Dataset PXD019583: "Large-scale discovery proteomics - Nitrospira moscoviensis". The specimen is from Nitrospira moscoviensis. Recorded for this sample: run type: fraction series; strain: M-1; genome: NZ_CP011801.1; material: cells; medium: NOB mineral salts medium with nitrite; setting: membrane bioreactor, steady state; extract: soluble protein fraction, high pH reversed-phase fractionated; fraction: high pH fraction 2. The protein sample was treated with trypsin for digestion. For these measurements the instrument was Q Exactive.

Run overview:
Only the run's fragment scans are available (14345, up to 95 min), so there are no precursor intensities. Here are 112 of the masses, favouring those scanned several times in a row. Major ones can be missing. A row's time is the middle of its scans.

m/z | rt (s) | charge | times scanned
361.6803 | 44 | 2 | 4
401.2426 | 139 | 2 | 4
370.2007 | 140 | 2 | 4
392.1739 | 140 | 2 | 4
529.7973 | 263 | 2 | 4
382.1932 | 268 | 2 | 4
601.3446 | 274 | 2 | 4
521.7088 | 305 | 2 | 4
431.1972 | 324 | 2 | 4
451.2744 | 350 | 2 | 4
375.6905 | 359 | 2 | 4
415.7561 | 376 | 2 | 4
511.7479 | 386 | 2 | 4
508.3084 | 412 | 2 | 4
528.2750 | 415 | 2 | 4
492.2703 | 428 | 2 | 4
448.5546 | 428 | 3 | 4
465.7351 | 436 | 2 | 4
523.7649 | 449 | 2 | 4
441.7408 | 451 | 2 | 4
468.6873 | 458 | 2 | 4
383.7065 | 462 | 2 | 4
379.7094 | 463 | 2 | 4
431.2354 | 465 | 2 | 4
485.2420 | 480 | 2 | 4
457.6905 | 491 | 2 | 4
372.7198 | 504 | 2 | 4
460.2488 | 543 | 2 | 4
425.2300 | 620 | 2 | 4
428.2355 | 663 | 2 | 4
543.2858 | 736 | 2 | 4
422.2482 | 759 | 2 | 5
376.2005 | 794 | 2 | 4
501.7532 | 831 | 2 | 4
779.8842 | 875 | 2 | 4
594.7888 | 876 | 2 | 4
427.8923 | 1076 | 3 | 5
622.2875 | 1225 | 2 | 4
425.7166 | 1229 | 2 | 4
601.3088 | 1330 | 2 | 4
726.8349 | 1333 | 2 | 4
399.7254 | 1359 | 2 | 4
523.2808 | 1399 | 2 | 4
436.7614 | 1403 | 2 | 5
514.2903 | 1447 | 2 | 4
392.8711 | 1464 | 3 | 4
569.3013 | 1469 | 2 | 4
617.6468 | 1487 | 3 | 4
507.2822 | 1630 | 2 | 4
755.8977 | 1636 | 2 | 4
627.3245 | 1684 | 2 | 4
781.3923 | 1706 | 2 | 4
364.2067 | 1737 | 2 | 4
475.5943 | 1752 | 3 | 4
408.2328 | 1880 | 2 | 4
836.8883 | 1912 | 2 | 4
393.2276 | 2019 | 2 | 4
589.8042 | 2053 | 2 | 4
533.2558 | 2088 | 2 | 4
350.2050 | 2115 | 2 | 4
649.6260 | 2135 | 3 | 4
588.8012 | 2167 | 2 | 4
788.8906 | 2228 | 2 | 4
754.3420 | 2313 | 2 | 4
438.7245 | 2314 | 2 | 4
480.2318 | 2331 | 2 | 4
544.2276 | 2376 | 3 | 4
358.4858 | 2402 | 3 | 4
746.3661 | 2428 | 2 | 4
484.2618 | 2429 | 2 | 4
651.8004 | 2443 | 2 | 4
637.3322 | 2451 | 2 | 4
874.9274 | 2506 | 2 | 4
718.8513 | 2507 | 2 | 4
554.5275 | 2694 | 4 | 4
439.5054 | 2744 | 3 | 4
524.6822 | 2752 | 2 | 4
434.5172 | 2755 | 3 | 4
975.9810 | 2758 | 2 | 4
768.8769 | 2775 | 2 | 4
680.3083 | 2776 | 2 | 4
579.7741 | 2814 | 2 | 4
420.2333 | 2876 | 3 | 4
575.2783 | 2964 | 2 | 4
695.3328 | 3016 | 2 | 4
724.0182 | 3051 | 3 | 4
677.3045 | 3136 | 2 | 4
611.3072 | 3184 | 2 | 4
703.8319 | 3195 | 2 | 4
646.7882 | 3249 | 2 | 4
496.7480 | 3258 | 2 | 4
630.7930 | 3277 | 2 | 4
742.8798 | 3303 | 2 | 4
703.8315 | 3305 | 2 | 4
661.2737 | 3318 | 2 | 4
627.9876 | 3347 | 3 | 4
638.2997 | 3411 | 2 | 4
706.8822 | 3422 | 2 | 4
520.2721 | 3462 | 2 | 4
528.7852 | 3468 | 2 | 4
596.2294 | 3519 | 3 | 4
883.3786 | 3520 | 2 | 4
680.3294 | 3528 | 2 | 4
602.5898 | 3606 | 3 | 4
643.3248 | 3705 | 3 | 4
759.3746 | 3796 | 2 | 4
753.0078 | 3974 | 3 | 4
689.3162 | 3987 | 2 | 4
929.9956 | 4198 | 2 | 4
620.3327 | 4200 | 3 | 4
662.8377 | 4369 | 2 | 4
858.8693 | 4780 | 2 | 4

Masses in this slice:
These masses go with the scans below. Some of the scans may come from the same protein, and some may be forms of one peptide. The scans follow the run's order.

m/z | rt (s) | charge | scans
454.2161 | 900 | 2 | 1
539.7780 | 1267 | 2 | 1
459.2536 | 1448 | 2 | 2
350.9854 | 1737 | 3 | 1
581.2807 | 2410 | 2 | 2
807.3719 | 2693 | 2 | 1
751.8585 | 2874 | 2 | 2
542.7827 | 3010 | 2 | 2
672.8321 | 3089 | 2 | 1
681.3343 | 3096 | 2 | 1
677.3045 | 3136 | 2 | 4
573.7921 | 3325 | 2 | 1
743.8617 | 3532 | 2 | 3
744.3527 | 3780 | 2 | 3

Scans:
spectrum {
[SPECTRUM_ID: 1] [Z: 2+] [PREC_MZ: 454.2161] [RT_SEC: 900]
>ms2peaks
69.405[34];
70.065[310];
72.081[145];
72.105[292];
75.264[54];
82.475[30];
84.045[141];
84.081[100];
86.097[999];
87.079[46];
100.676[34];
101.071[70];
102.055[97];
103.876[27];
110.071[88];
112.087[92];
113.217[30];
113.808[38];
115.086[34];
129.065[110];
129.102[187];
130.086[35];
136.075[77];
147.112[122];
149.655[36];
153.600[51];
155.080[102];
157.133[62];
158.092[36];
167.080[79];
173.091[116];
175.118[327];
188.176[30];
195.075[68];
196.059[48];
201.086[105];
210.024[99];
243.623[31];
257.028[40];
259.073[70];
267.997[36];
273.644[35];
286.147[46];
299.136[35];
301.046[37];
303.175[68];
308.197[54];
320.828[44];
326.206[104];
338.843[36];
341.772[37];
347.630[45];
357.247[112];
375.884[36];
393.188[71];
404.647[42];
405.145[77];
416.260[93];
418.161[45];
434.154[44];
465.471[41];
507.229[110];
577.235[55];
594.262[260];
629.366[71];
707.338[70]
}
Explained peaks:
175.118 → y1 +R
393.188 → y3 +SM
507.229 → y4 +N
594.262 → y5 +S
707.338 → y6 +L
201.086 → b2 +EA
158.092 → y1-NH3
577.235 → y5-NH3
102.055 → a1
173.091 → a2
84.045 → immonium E-H2O
86.097 → immonium L/I
112.087 → immonium R-NH3
Peptide call: EALSNSMR (prob. 0.99)
Protein: histidine kinase (NITMOv2_0513, A0A0K2G7X2)

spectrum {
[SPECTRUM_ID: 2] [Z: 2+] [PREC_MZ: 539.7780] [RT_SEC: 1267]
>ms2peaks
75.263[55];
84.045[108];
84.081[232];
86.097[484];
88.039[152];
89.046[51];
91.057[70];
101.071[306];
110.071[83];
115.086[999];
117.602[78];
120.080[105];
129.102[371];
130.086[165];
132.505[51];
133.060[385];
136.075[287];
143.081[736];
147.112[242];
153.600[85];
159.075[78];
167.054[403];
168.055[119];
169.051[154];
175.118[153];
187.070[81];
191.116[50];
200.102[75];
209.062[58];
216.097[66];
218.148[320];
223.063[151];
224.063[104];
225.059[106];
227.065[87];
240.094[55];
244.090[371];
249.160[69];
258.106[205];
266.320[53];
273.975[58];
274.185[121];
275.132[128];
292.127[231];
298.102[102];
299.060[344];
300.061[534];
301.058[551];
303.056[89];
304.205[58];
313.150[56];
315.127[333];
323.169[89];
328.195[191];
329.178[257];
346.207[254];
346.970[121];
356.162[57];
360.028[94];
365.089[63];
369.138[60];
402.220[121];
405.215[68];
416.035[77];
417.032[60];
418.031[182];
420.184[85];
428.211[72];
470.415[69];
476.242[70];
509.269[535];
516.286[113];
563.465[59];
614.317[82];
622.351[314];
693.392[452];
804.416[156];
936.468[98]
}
Explained peaks:
147.112 → y1 +K
218.148 → y2 +A
346.207 → y3 +Q
509.269 → y4 +Y
622.351 → y5 +L
693.392 → y6 +A
936.468 → y8 +DQ
143.081 → b2 +AA
258.106 → b3 +D
129.102 → y1-H2O
130.086 → y1-NH3
328.195 → y3-H2O
329.178 → y3-NH3
804.416 → y7-NH3
240.094 → b3-H2O
369.138 → b4-NH3
115.086 → a2
315.127 → internal ADQ
428.211 → internal DQAL
84.045 → immonium Q-NH3
84.081 → immonium K-NH3
86.097 → immonium L/I
88.039 → immonium D
101.071 → immonium Q
136.075 → immonium Y
Peptide call: AADQALYQAK (prob. 0.99)
Protein: diguanylate cyclase (NITMOv2_1123, A0A0K2G9L9)

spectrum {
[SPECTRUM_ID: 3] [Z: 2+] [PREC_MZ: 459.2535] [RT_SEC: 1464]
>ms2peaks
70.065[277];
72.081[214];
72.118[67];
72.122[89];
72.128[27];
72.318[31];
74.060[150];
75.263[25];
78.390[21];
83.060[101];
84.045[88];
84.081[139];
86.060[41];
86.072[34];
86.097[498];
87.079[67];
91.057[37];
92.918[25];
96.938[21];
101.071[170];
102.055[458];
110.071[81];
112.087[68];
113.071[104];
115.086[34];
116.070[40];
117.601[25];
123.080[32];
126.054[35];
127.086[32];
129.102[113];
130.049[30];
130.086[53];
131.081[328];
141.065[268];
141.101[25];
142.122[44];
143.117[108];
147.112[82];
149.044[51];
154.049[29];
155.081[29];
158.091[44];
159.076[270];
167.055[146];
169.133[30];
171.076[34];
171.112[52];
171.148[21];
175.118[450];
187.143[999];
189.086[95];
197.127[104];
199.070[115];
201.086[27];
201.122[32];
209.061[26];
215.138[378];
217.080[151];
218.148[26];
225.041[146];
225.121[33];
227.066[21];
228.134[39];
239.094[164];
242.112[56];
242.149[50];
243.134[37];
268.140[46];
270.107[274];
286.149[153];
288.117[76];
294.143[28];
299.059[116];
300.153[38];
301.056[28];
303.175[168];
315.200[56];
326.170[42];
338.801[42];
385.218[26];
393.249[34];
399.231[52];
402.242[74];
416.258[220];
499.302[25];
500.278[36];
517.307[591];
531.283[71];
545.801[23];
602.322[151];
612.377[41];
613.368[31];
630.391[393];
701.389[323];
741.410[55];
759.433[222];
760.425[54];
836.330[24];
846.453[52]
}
Explained peaks:
175.118 → y1 +R
303.175 → y2 +Q
416.258 → y3 +L
517.307 → y4 +T
630.391 → y5 +L
759.433 → y6 +E
159.076 → b2 +AS
288.117 → b3 +E
158.091 → y1-NH3
286.149 → y2-NH3
399.231 → y3-NH3
500.278 → y4-NH3
612.377 → y5-H2O
613.368 → y5-NH3
141.065 → b2-H2O
270.107 → b3-H2O
131.081 → a2
74.060 → immonium T
84.045 → immonium E-H2O
86.097 → immonium L/I
101.071 → immonium Q
102.055 → immonium E
112.087 → immonium R-NH3
Peptide call: ASELTLQR (prob. 0.99)
Protein: histidine kinase (NITMOv2_0513, A0A0K2G7X2)

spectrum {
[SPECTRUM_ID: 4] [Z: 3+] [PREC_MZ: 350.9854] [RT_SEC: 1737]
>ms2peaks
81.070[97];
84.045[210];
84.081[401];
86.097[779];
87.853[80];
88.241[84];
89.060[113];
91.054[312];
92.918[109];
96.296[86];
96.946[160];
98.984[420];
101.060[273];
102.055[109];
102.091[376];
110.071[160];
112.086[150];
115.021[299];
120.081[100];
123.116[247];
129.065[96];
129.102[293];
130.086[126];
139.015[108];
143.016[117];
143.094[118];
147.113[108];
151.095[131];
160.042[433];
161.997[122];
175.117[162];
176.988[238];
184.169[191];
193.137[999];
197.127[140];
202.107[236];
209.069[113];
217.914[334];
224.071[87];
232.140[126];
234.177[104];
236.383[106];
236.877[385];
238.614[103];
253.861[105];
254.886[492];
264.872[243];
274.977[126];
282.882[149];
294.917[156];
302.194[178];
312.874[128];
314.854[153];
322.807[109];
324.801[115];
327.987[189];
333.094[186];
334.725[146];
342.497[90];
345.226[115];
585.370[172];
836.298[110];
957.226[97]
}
Explained peaks: none
Peptide call: none found

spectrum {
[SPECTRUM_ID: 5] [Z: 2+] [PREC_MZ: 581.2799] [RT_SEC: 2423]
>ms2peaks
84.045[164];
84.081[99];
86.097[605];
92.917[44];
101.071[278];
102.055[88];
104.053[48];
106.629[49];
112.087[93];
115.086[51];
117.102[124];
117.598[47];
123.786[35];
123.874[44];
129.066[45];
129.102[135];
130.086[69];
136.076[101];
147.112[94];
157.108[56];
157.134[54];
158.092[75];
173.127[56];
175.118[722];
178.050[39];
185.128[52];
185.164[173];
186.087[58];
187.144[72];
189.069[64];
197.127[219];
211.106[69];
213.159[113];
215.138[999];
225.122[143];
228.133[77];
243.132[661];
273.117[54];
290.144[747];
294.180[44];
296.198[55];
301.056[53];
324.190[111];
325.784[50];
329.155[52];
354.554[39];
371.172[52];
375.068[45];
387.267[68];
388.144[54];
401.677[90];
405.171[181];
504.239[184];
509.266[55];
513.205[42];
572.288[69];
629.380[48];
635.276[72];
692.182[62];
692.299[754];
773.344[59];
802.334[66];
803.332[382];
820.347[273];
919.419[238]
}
Explained peaks:
175.118 → y1 +R
290.144 → y2 +D
405.171 → y3 +D
504.239 → y4 +V
635.276 → y5 +M
692.299 → y6 +G
919.419 → y8 +VQ
243.132 → b2 +EL
157.108 → y1-H2O
158.092 → y1-NH3
273.117 → y2-NH3
388.144 → y3-NH3
803.332 → y7-NH3
401.677 → y7-H2O^2
225.122 → b2-H2O
324.190 → b3-H2O
509.266 → b5-H2O
102.055 → a1
215.138 → a2
185.164 → internal LV-CO
186.087 → internal QG
189.069 → internal GM
213.159 → internal LV
228.133 → internal VQ
84.045 → immonium E-H2O
86.097 → immonium L/I
101.071 → immonium Q
104.053 → immonium M
112.087 → immonium R-NH3
Peptide call: ELVQGMVDDR (prob. 0.99)
Protein: Uncharacterized protein (NITMOv2_2317, A0A0K2GDP4)

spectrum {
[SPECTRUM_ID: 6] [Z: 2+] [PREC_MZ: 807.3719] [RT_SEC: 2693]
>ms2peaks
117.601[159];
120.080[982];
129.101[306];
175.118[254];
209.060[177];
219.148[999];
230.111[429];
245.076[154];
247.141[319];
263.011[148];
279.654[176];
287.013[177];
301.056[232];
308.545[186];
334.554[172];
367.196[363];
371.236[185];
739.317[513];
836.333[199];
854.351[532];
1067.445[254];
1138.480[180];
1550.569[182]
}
Explained peaks:
367.196 → y3 +GYK
739.317 → y7
854.351 → y8 +D
1067.445 → y10 +NV
1138.480 → y11 +A
247.141 → b2 +FV
129.101 → y1-H2O
836.333 → y8-H2O
219.148 → a2
230.111 → internal TGA
245.076 → internal ED
120.080 → immonium F
Peptide call: FVTGAANVDGAEDGYK (prob. 0.90)
Protein: Sulfatase-modifying factor enzyme-like domain-containing protein (NITMOv2_3647, A0A0K2GGS3)

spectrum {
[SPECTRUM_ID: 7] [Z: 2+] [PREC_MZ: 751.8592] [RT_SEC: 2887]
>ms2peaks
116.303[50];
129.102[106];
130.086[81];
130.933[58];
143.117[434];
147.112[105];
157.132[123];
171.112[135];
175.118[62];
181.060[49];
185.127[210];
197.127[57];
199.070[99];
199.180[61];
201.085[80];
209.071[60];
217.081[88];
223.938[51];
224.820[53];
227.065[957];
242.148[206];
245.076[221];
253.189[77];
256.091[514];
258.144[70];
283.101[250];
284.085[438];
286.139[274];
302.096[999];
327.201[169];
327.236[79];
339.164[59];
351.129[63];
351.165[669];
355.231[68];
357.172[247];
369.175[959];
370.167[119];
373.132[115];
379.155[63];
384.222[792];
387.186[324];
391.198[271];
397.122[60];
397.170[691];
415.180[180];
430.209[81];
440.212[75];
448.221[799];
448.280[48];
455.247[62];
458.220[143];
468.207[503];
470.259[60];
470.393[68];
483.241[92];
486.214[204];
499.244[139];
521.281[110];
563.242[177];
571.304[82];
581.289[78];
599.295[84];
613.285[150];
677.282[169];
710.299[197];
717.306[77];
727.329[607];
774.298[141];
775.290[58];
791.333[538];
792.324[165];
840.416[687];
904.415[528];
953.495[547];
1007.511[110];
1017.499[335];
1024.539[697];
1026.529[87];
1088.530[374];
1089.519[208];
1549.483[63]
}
Explained peaks:
147.112 → y1 +K
391.198 → y3 +PM[+15.9949]
448.221 → y4 +G
563.242 → y5 +D
677.282 → y6 +N
791.333 → y7 +N
904.415 → y8 +I
1017.499 → y9 +L
1088.530 → y10 +A
245.076 → b2 +ED
302.096 → b3 +G
415.180 → b4 +I
486.214 → b5 +A
599.295 → b6 +L
129.102 → y1-H2O
130.086 → y1-NH3
327.201 → y3-CH4SO
384.222 → y4-CH4SO
430.209 → y4-H2O
727.329 → y7-CH4SO
774.298 → y7-NH3
840.416 → y8-CH4SO
953.495 → y9-CH4SO
1024.539 → y10-CH4SO
227.065 → b2-H2O
284.085 → b3-H2O
397.170 → b4-H2O
468.207 → b5-H2O
581.289 → b6-H2O
217.081 → a2
387.186 → a4
458.220 → a5
571.304 → a6
143.117 → internal GI-CO
157.132 → internal IA-CO
171.112 → internal GI
185.127 → internal IA
242.148 → internal GIA
286.139 → internal DGI
355.231 → internal GIAL
357.172 → internal DGIA
Peptide call: EDGIALINNDGPM[+15.9949]K (prob. 0.99)
Protein: 2-oxoglutarate:ferredoxin oxidoreductase, gamma subunit (forC, A0A0K2G856)

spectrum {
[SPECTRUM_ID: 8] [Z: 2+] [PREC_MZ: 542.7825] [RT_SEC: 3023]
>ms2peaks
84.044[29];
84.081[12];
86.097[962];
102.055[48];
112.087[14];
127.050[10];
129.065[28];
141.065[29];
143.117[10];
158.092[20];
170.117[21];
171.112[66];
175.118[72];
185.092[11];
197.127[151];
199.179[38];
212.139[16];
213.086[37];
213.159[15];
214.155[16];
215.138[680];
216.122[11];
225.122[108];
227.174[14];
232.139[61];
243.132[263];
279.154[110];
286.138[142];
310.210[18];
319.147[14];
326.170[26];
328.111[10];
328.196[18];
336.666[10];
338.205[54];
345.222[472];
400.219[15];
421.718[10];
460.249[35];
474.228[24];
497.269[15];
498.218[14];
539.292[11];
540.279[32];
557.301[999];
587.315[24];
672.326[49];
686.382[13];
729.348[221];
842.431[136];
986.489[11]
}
Explained peaks:
175.118 → y1 +R
232.139 → y2 +G
345.222 → y3 +L
460.249 → y4 +D
557.301 → y5 +P
279.154 → y5^2
672.326 → y6 +D
336.666 → y6^2
729.348 → y7 +G
842.431 → y8 +L
421.718 → y8^2
243.132 → b2 +EL
158.092 → y1-NH3
328.196 → y3-NH3
539.292 → y5-H2O
540.279 → y5-NH3
225.122 → b2-H2O
338.205 → b3-H2O
102.055 → a1
215.138 → a2
143.117 → internal LG-CO
171.112 → internal LG
185.092 → internal DP-CO
199.179 → internal LL-CO
213.086 → internal DP
227.174 → internal LL
286.138 → internal LGD
326.170 → internal PDL
328.111 → internal DPD
84.044 → immonium E-H2O
86.097 → immonium L/I
112.087 → immonium R-NH3
Peptide call: ELLGDPDLGR (prob. 0.99)
Protein: Uncharacterized protein (NITMOv2_2317, A0A0K2GDP4)

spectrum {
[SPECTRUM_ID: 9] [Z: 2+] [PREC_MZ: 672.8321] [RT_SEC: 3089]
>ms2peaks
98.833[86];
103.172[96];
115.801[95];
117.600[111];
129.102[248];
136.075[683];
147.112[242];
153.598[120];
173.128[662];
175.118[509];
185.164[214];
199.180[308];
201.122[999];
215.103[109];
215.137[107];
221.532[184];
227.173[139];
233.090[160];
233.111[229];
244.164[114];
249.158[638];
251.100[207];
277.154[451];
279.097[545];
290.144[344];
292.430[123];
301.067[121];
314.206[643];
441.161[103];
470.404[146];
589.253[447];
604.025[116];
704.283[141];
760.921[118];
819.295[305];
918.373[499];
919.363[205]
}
Explained peaks:
175.118 → y1 +R
290.144 → y2 +D
589.253 → y5 +SPD
704.283 → y6 +D
918.373 → y8 +VD
201.122 → b2 +SI
314.206 → b3 +L
173.128 → a2
199.180 → internal IL-CO
215.103 → internal VD
227.173 → internal IL
Peptide call: SILIVDDSPDDR (prob. 0.99)
Protein: diguanylate cyclase (NITMOv2_1123, A0A0K2G9L9)

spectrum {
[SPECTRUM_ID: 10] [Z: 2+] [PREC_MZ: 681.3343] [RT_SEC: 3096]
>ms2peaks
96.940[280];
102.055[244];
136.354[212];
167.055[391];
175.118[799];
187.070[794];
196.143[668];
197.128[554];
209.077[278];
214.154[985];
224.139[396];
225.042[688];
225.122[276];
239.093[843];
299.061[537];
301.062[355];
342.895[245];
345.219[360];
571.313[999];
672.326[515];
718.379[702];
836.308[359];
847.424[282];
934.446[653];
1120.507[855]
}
Explained peaks:
175.118 → y1 +R
345.219 → y3 +VA
571.313 → y5 +PE
718.379 → y6 +F
847.424 → y7 +E
934.446 → y8 +S
1120.507 → y10 +GE
224.139 → b2-H2O
225.122 → b2-NH3
214.154 → a2
672.326 → p-H2O^2
187.070 → internal GE
102.055 → immonium E
Peptide call: QLGESEFPEVAR (prob. 0.99)
Protein: Chemiosmotic efflux system B protein B (cebB, A0A0K2GBU7)

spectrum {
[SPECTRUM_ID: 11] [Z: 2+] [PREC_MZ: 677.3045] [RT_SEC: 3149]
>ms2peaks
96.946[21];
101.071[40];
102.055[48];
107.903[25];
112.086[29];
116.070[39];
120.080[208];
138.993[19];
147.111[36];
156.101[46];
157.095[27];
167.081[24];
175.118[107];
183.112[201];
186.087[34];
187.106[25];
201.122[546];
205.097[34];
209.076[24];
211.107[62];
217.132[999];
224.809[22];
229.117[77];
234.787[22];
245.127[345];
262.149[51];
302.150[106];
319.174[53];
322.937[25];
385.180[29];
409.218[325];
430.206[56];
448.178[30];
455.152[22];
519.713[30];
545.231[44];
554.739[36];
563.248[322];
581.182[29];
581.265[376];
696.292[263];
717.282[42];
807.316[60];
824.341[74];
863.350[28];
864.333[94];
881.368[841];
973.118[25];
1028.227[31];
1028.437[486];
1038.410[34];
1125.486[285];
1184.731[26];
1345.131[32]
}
Explained peaks:
175.118 → y1 +R
262.149 → y2 +S
409.218 → y3 +F
581.265 → y5 +GD
696.292 → y6 +D
824.341 → y7 +Q
881.368 → y8 +G
1028.437 → y9 +F
1125.486 → y10 +P
563.248 → y10^2
229.117 → b2 +EV
807.316 → y7-NH3
554.739 → y10-NH3^2
211.107 → b2-H2O
102.055 → a1
201.122 → a2
186.087 → internal GQ
205.097 → internal FG
217.132 → internal PF-CO
245.127 → internal PF
302.150 → internal PFG
430.206 → internal PFGQ
448.178 → internal FGQD
545.231 → internal PFGQD
101.071 → immonium Q
112.086 → immonium R-NH3
120.080 → immonium F
Peptide call: EVPFGQDGDFSR (prob. 0.99)
Protein: Methionine--tRNA ligase (metG, A0A0K2GGT8)

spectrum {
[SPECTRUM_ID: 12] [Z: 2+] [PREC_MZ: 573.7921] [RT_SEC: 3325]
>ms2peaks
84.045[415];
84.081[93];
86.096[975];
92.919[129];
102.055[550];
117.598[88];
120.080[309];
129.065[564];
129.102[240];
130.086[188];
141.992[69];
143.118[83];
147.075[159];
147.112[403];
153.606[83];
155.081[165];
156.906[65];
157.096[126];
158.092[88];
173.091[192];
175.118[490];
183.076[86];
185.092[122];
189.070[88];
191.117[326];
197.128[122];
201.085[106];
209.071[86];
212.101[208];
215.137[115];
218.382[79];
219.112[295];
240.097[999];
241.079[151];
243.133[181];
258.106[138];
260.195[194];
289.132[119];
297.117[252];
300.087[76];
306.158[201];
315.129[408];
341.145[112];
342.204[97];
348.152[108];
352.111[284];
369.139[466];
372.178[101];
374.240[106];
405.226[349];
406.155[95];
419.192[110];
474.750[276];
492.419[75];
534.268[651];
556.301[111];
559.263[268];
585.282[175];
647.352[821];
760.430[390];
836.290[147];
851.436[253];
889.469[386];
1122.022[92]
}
Explained peaks:
175.118 → y1 +R
306.158 → y2 +M
405.226 → y3 +V
534.268 → y4 +E
647.352 → y5 +L
760.430 → y6 +L
889.469 → y7 +E
258.106 → b2 +EQ
158.092 → y1-NH3
289.132 → y2-NH3
240.097 → b2-H2O
241.079 → b2-NH3
369.139 → b3-H2O
102.055 → a1
215.137 → internal EL-CO
243.133 → internal EL
84.045 → immonium E-H2O
86.096 → immonium L/I
Peptide call: EQELLEVMR (prob. 0.99)
Protein: diguanylate cyclase (NITMOv2_1123, A0A0K2G9L9)

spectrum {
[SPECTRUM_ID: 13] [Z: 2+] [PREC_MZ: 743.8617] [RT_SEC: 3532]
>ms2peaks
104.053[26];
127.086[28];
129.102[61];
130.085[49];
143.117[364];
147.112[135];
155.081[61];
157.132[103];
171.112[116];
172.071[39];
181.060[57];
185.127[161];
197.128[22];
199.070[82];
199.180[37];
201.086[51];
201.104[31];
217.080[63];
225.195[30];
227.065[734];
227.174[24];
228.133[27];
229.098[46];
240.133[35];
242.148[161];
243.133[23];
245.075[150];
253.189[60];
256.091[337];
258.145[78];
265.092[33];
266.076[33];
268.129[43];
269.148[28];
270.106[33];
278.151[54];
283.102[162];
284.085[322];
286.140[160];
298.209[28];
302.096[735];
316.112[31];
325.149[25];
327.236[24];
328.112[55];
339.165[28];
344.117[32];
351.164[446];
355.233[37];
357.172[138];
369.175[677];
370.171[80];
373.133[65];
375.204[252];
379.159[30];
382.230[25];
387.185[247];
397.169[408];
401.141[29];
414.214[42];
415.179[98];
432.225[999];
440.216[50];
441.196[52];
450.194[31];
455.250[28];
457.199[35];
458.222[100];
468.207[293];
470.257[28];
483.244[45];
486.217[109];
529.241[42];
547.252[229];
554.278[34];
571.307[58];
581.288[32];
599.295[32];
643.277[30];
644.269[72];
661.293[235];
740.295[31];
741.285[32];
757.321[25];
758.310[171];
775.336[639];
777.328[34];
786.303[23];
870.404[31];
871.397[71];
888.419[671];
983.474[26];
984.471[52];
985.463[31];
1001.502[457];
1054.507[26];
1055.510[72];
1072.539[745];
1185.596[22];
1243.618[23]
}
Relative to scan 7, the neutral mass is about 15.99 Da lighter. The peaks in common include that scan's b2, b3, b4, b5, b6 and y1. Shifted by that mass: that scan's y3 to 375.204, y4 to 432.225, y5 to 547.252, y6 to 661.293, y7 to 775.336.
Explained peaks:
147.112 → y1 +K
278.151 → y2 +M
375.204 → y3 +P
432.225 → y4 +G
547.252 → y5 +D
661.293 → y6 +N
775.336 → y7 +N
888.419 → y8 +I
1001.502 → y9 +L
1072.539 → y10 +A
245.075 → b2 +ED
302.096 → b3 +G
415.179 → b4 +I
486.217 → b5 +A
599.295 → b6 +L
129.102 → y1-H2O
130.085 → y1-NH3
414.214 → y4-H2O
529.241 → y5-H2O
643.277 → y6-H2O
644.269 → y6-NH3
757.321 → y7-H2O
758.310 → y7-NH3
870.404 → y8-H2O
871.397 → y8-NH3
984.471 → y9-NH3
227.065 → b2-H2O
284.085 → b3-H2O
397.169 → b4-H2O
468.207 → b5-H2O
581.288 → b6-H2O
217.080 → a2
387.185 → a4
458.222 → a5
571.307 → a6
127.086 → internal GP-CO
143.117 → internal GI-CO
155.081 → internal GP
157.132 → internal IA-CO
171.112 → internal GI
185.127 → internal IA
199.180 → internal LI-CO
201.104 → internal PM-CO
227.174 → internal LI
228.133 → internal IN
229.098 → internal PM
242.148 → internal GIA
270.106 → internal DGP
286.140 → internal DGI
298.209 → internal IAL
344.117 → internal NND
355.233 → internal GIAL
357.172 → internal DGIA
401.141 → internal NNDG
457.199 → internal INND
104.053 → immonium M
Peptide call: EDGIALINNDGPMK (prob. 0.99)
Protein: 2-oxoglutarate:ferredoxin oxidoreductase, gamma subunit (forC, A0A0K2G856)

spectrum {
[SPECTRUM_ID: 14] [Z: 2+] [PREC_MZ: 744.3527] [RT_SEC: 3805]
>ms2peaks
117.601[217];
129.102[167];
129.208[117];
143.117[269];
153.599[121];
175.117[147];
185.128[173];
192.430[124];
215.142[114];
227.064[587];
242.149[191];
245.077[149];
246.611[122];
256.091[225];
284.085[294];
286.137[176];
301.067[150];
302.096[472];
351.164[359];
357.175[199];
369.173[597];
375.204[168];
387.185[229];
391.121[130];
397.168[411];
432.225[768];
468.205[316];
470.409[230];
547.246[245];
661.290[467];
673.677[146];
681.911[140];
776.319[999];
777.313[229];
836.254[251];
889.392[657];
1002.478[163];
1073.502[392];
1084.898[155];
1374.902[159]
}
Compared with scan 13, the neutral mass is about 0.98 Da heavier. Recurring here: that scan's b2, b3, y3, y4, y5 and y6. Shifted by that mass: scan 13's y7 to 776.319, y8 to 889.392, y9 to 1002.478, y10 to 1073.502.
Explained peaks:
375.204 → y3 +PMK
432.225 → y4 +G
547.246 → y5 +D
661.290 → y6 +N
776.319 → y7 +N[+0.9840]
889.392 → y8 +I
1002.478 → y9 +L
1073.502 → y10 +A
245.077 → b2 +ED
302.096 → b3 +G
129.102 → y1-H2O
227.064 → b2-H2O
284.085 → b3-H2O
397.168 → b4-H2O
468.205 → b5-H2O
185.128 → internal IA
242.149 → internal GIA
286.137 → internal DGI
357.175 → internal DGIA
Peptide call: EDGIALIN[+0.9840]NDGPMK (prob. 0.95)
Protein: 2-oxoglutarate:ferredoxin oxidoreductase, gamma subunit (forC, A0A0K2G856)

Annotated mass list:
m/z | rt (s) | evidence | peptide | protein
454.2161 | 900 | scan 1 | EALSNSMR | histidine kinase (A0A0K2G7X2)
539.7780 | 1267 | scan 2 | AADQALYQAK | diguanylate cyclase (A0A0K2G9L9)
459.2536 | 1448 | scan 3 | ASELTLQR | histidine kinase (A0A0K2G7X2)
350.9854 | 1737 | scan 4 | no label | -
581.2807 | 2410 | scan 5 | ELVQGMVDDR | Uncharacterized protein (A0A0K2GDP4)
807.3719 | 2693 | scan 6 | FVTGAANVDGAEDGYK | Sulfatase-modifying factor enzyme-like domain-containing protein (A0A0K2GGS3)
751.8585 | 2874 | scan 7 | EDGIALINNDGPM[+15.9949]K | forC
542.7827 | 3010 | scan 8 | ELLGDPDLGR | Uncharacterized protein (A0A0K2GDP4)
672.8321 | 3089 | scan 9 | SILIVDDSPDDR | diguanylate cyclase (A0A0K2G9L9)
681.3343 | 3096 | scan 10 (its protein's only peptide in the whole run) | QLGESEFPEVAR | cebB (rests on one peptide)
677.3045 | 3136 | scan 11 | EVPFGQDGDFSR | metG
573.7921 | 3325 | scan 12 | EQELLEVMR | diguanylate cyclase (A0A0K2G9L9)
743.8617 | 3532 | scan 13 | EDGIALINNDGPMK | forC
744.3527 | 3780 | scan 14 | EDGIALIN[+0.9840]NDGPMK | forC

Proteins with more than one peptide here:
- Scans 1 and 3: 2 peptides of histidine kinase (NITMOv2_0513, A0A0K2G7X2). These scans cover residues 565-572 and 806-813 of its 889 residues.
- Scans 2, 9 and 12: 3 peptides of diguanylate cyclase (NITMOv2_1123, A0A0K2G9L9). These scans cover residues 2-13, 139-147 and 303-312 of its 334 residues.
- Scans 5 and 8: 2 peptides of Uncharacterized protein (NITMOv2_2317, A0A0K2GDP4). These scans cover residues 13-22 and 25-34 of its 67 residues.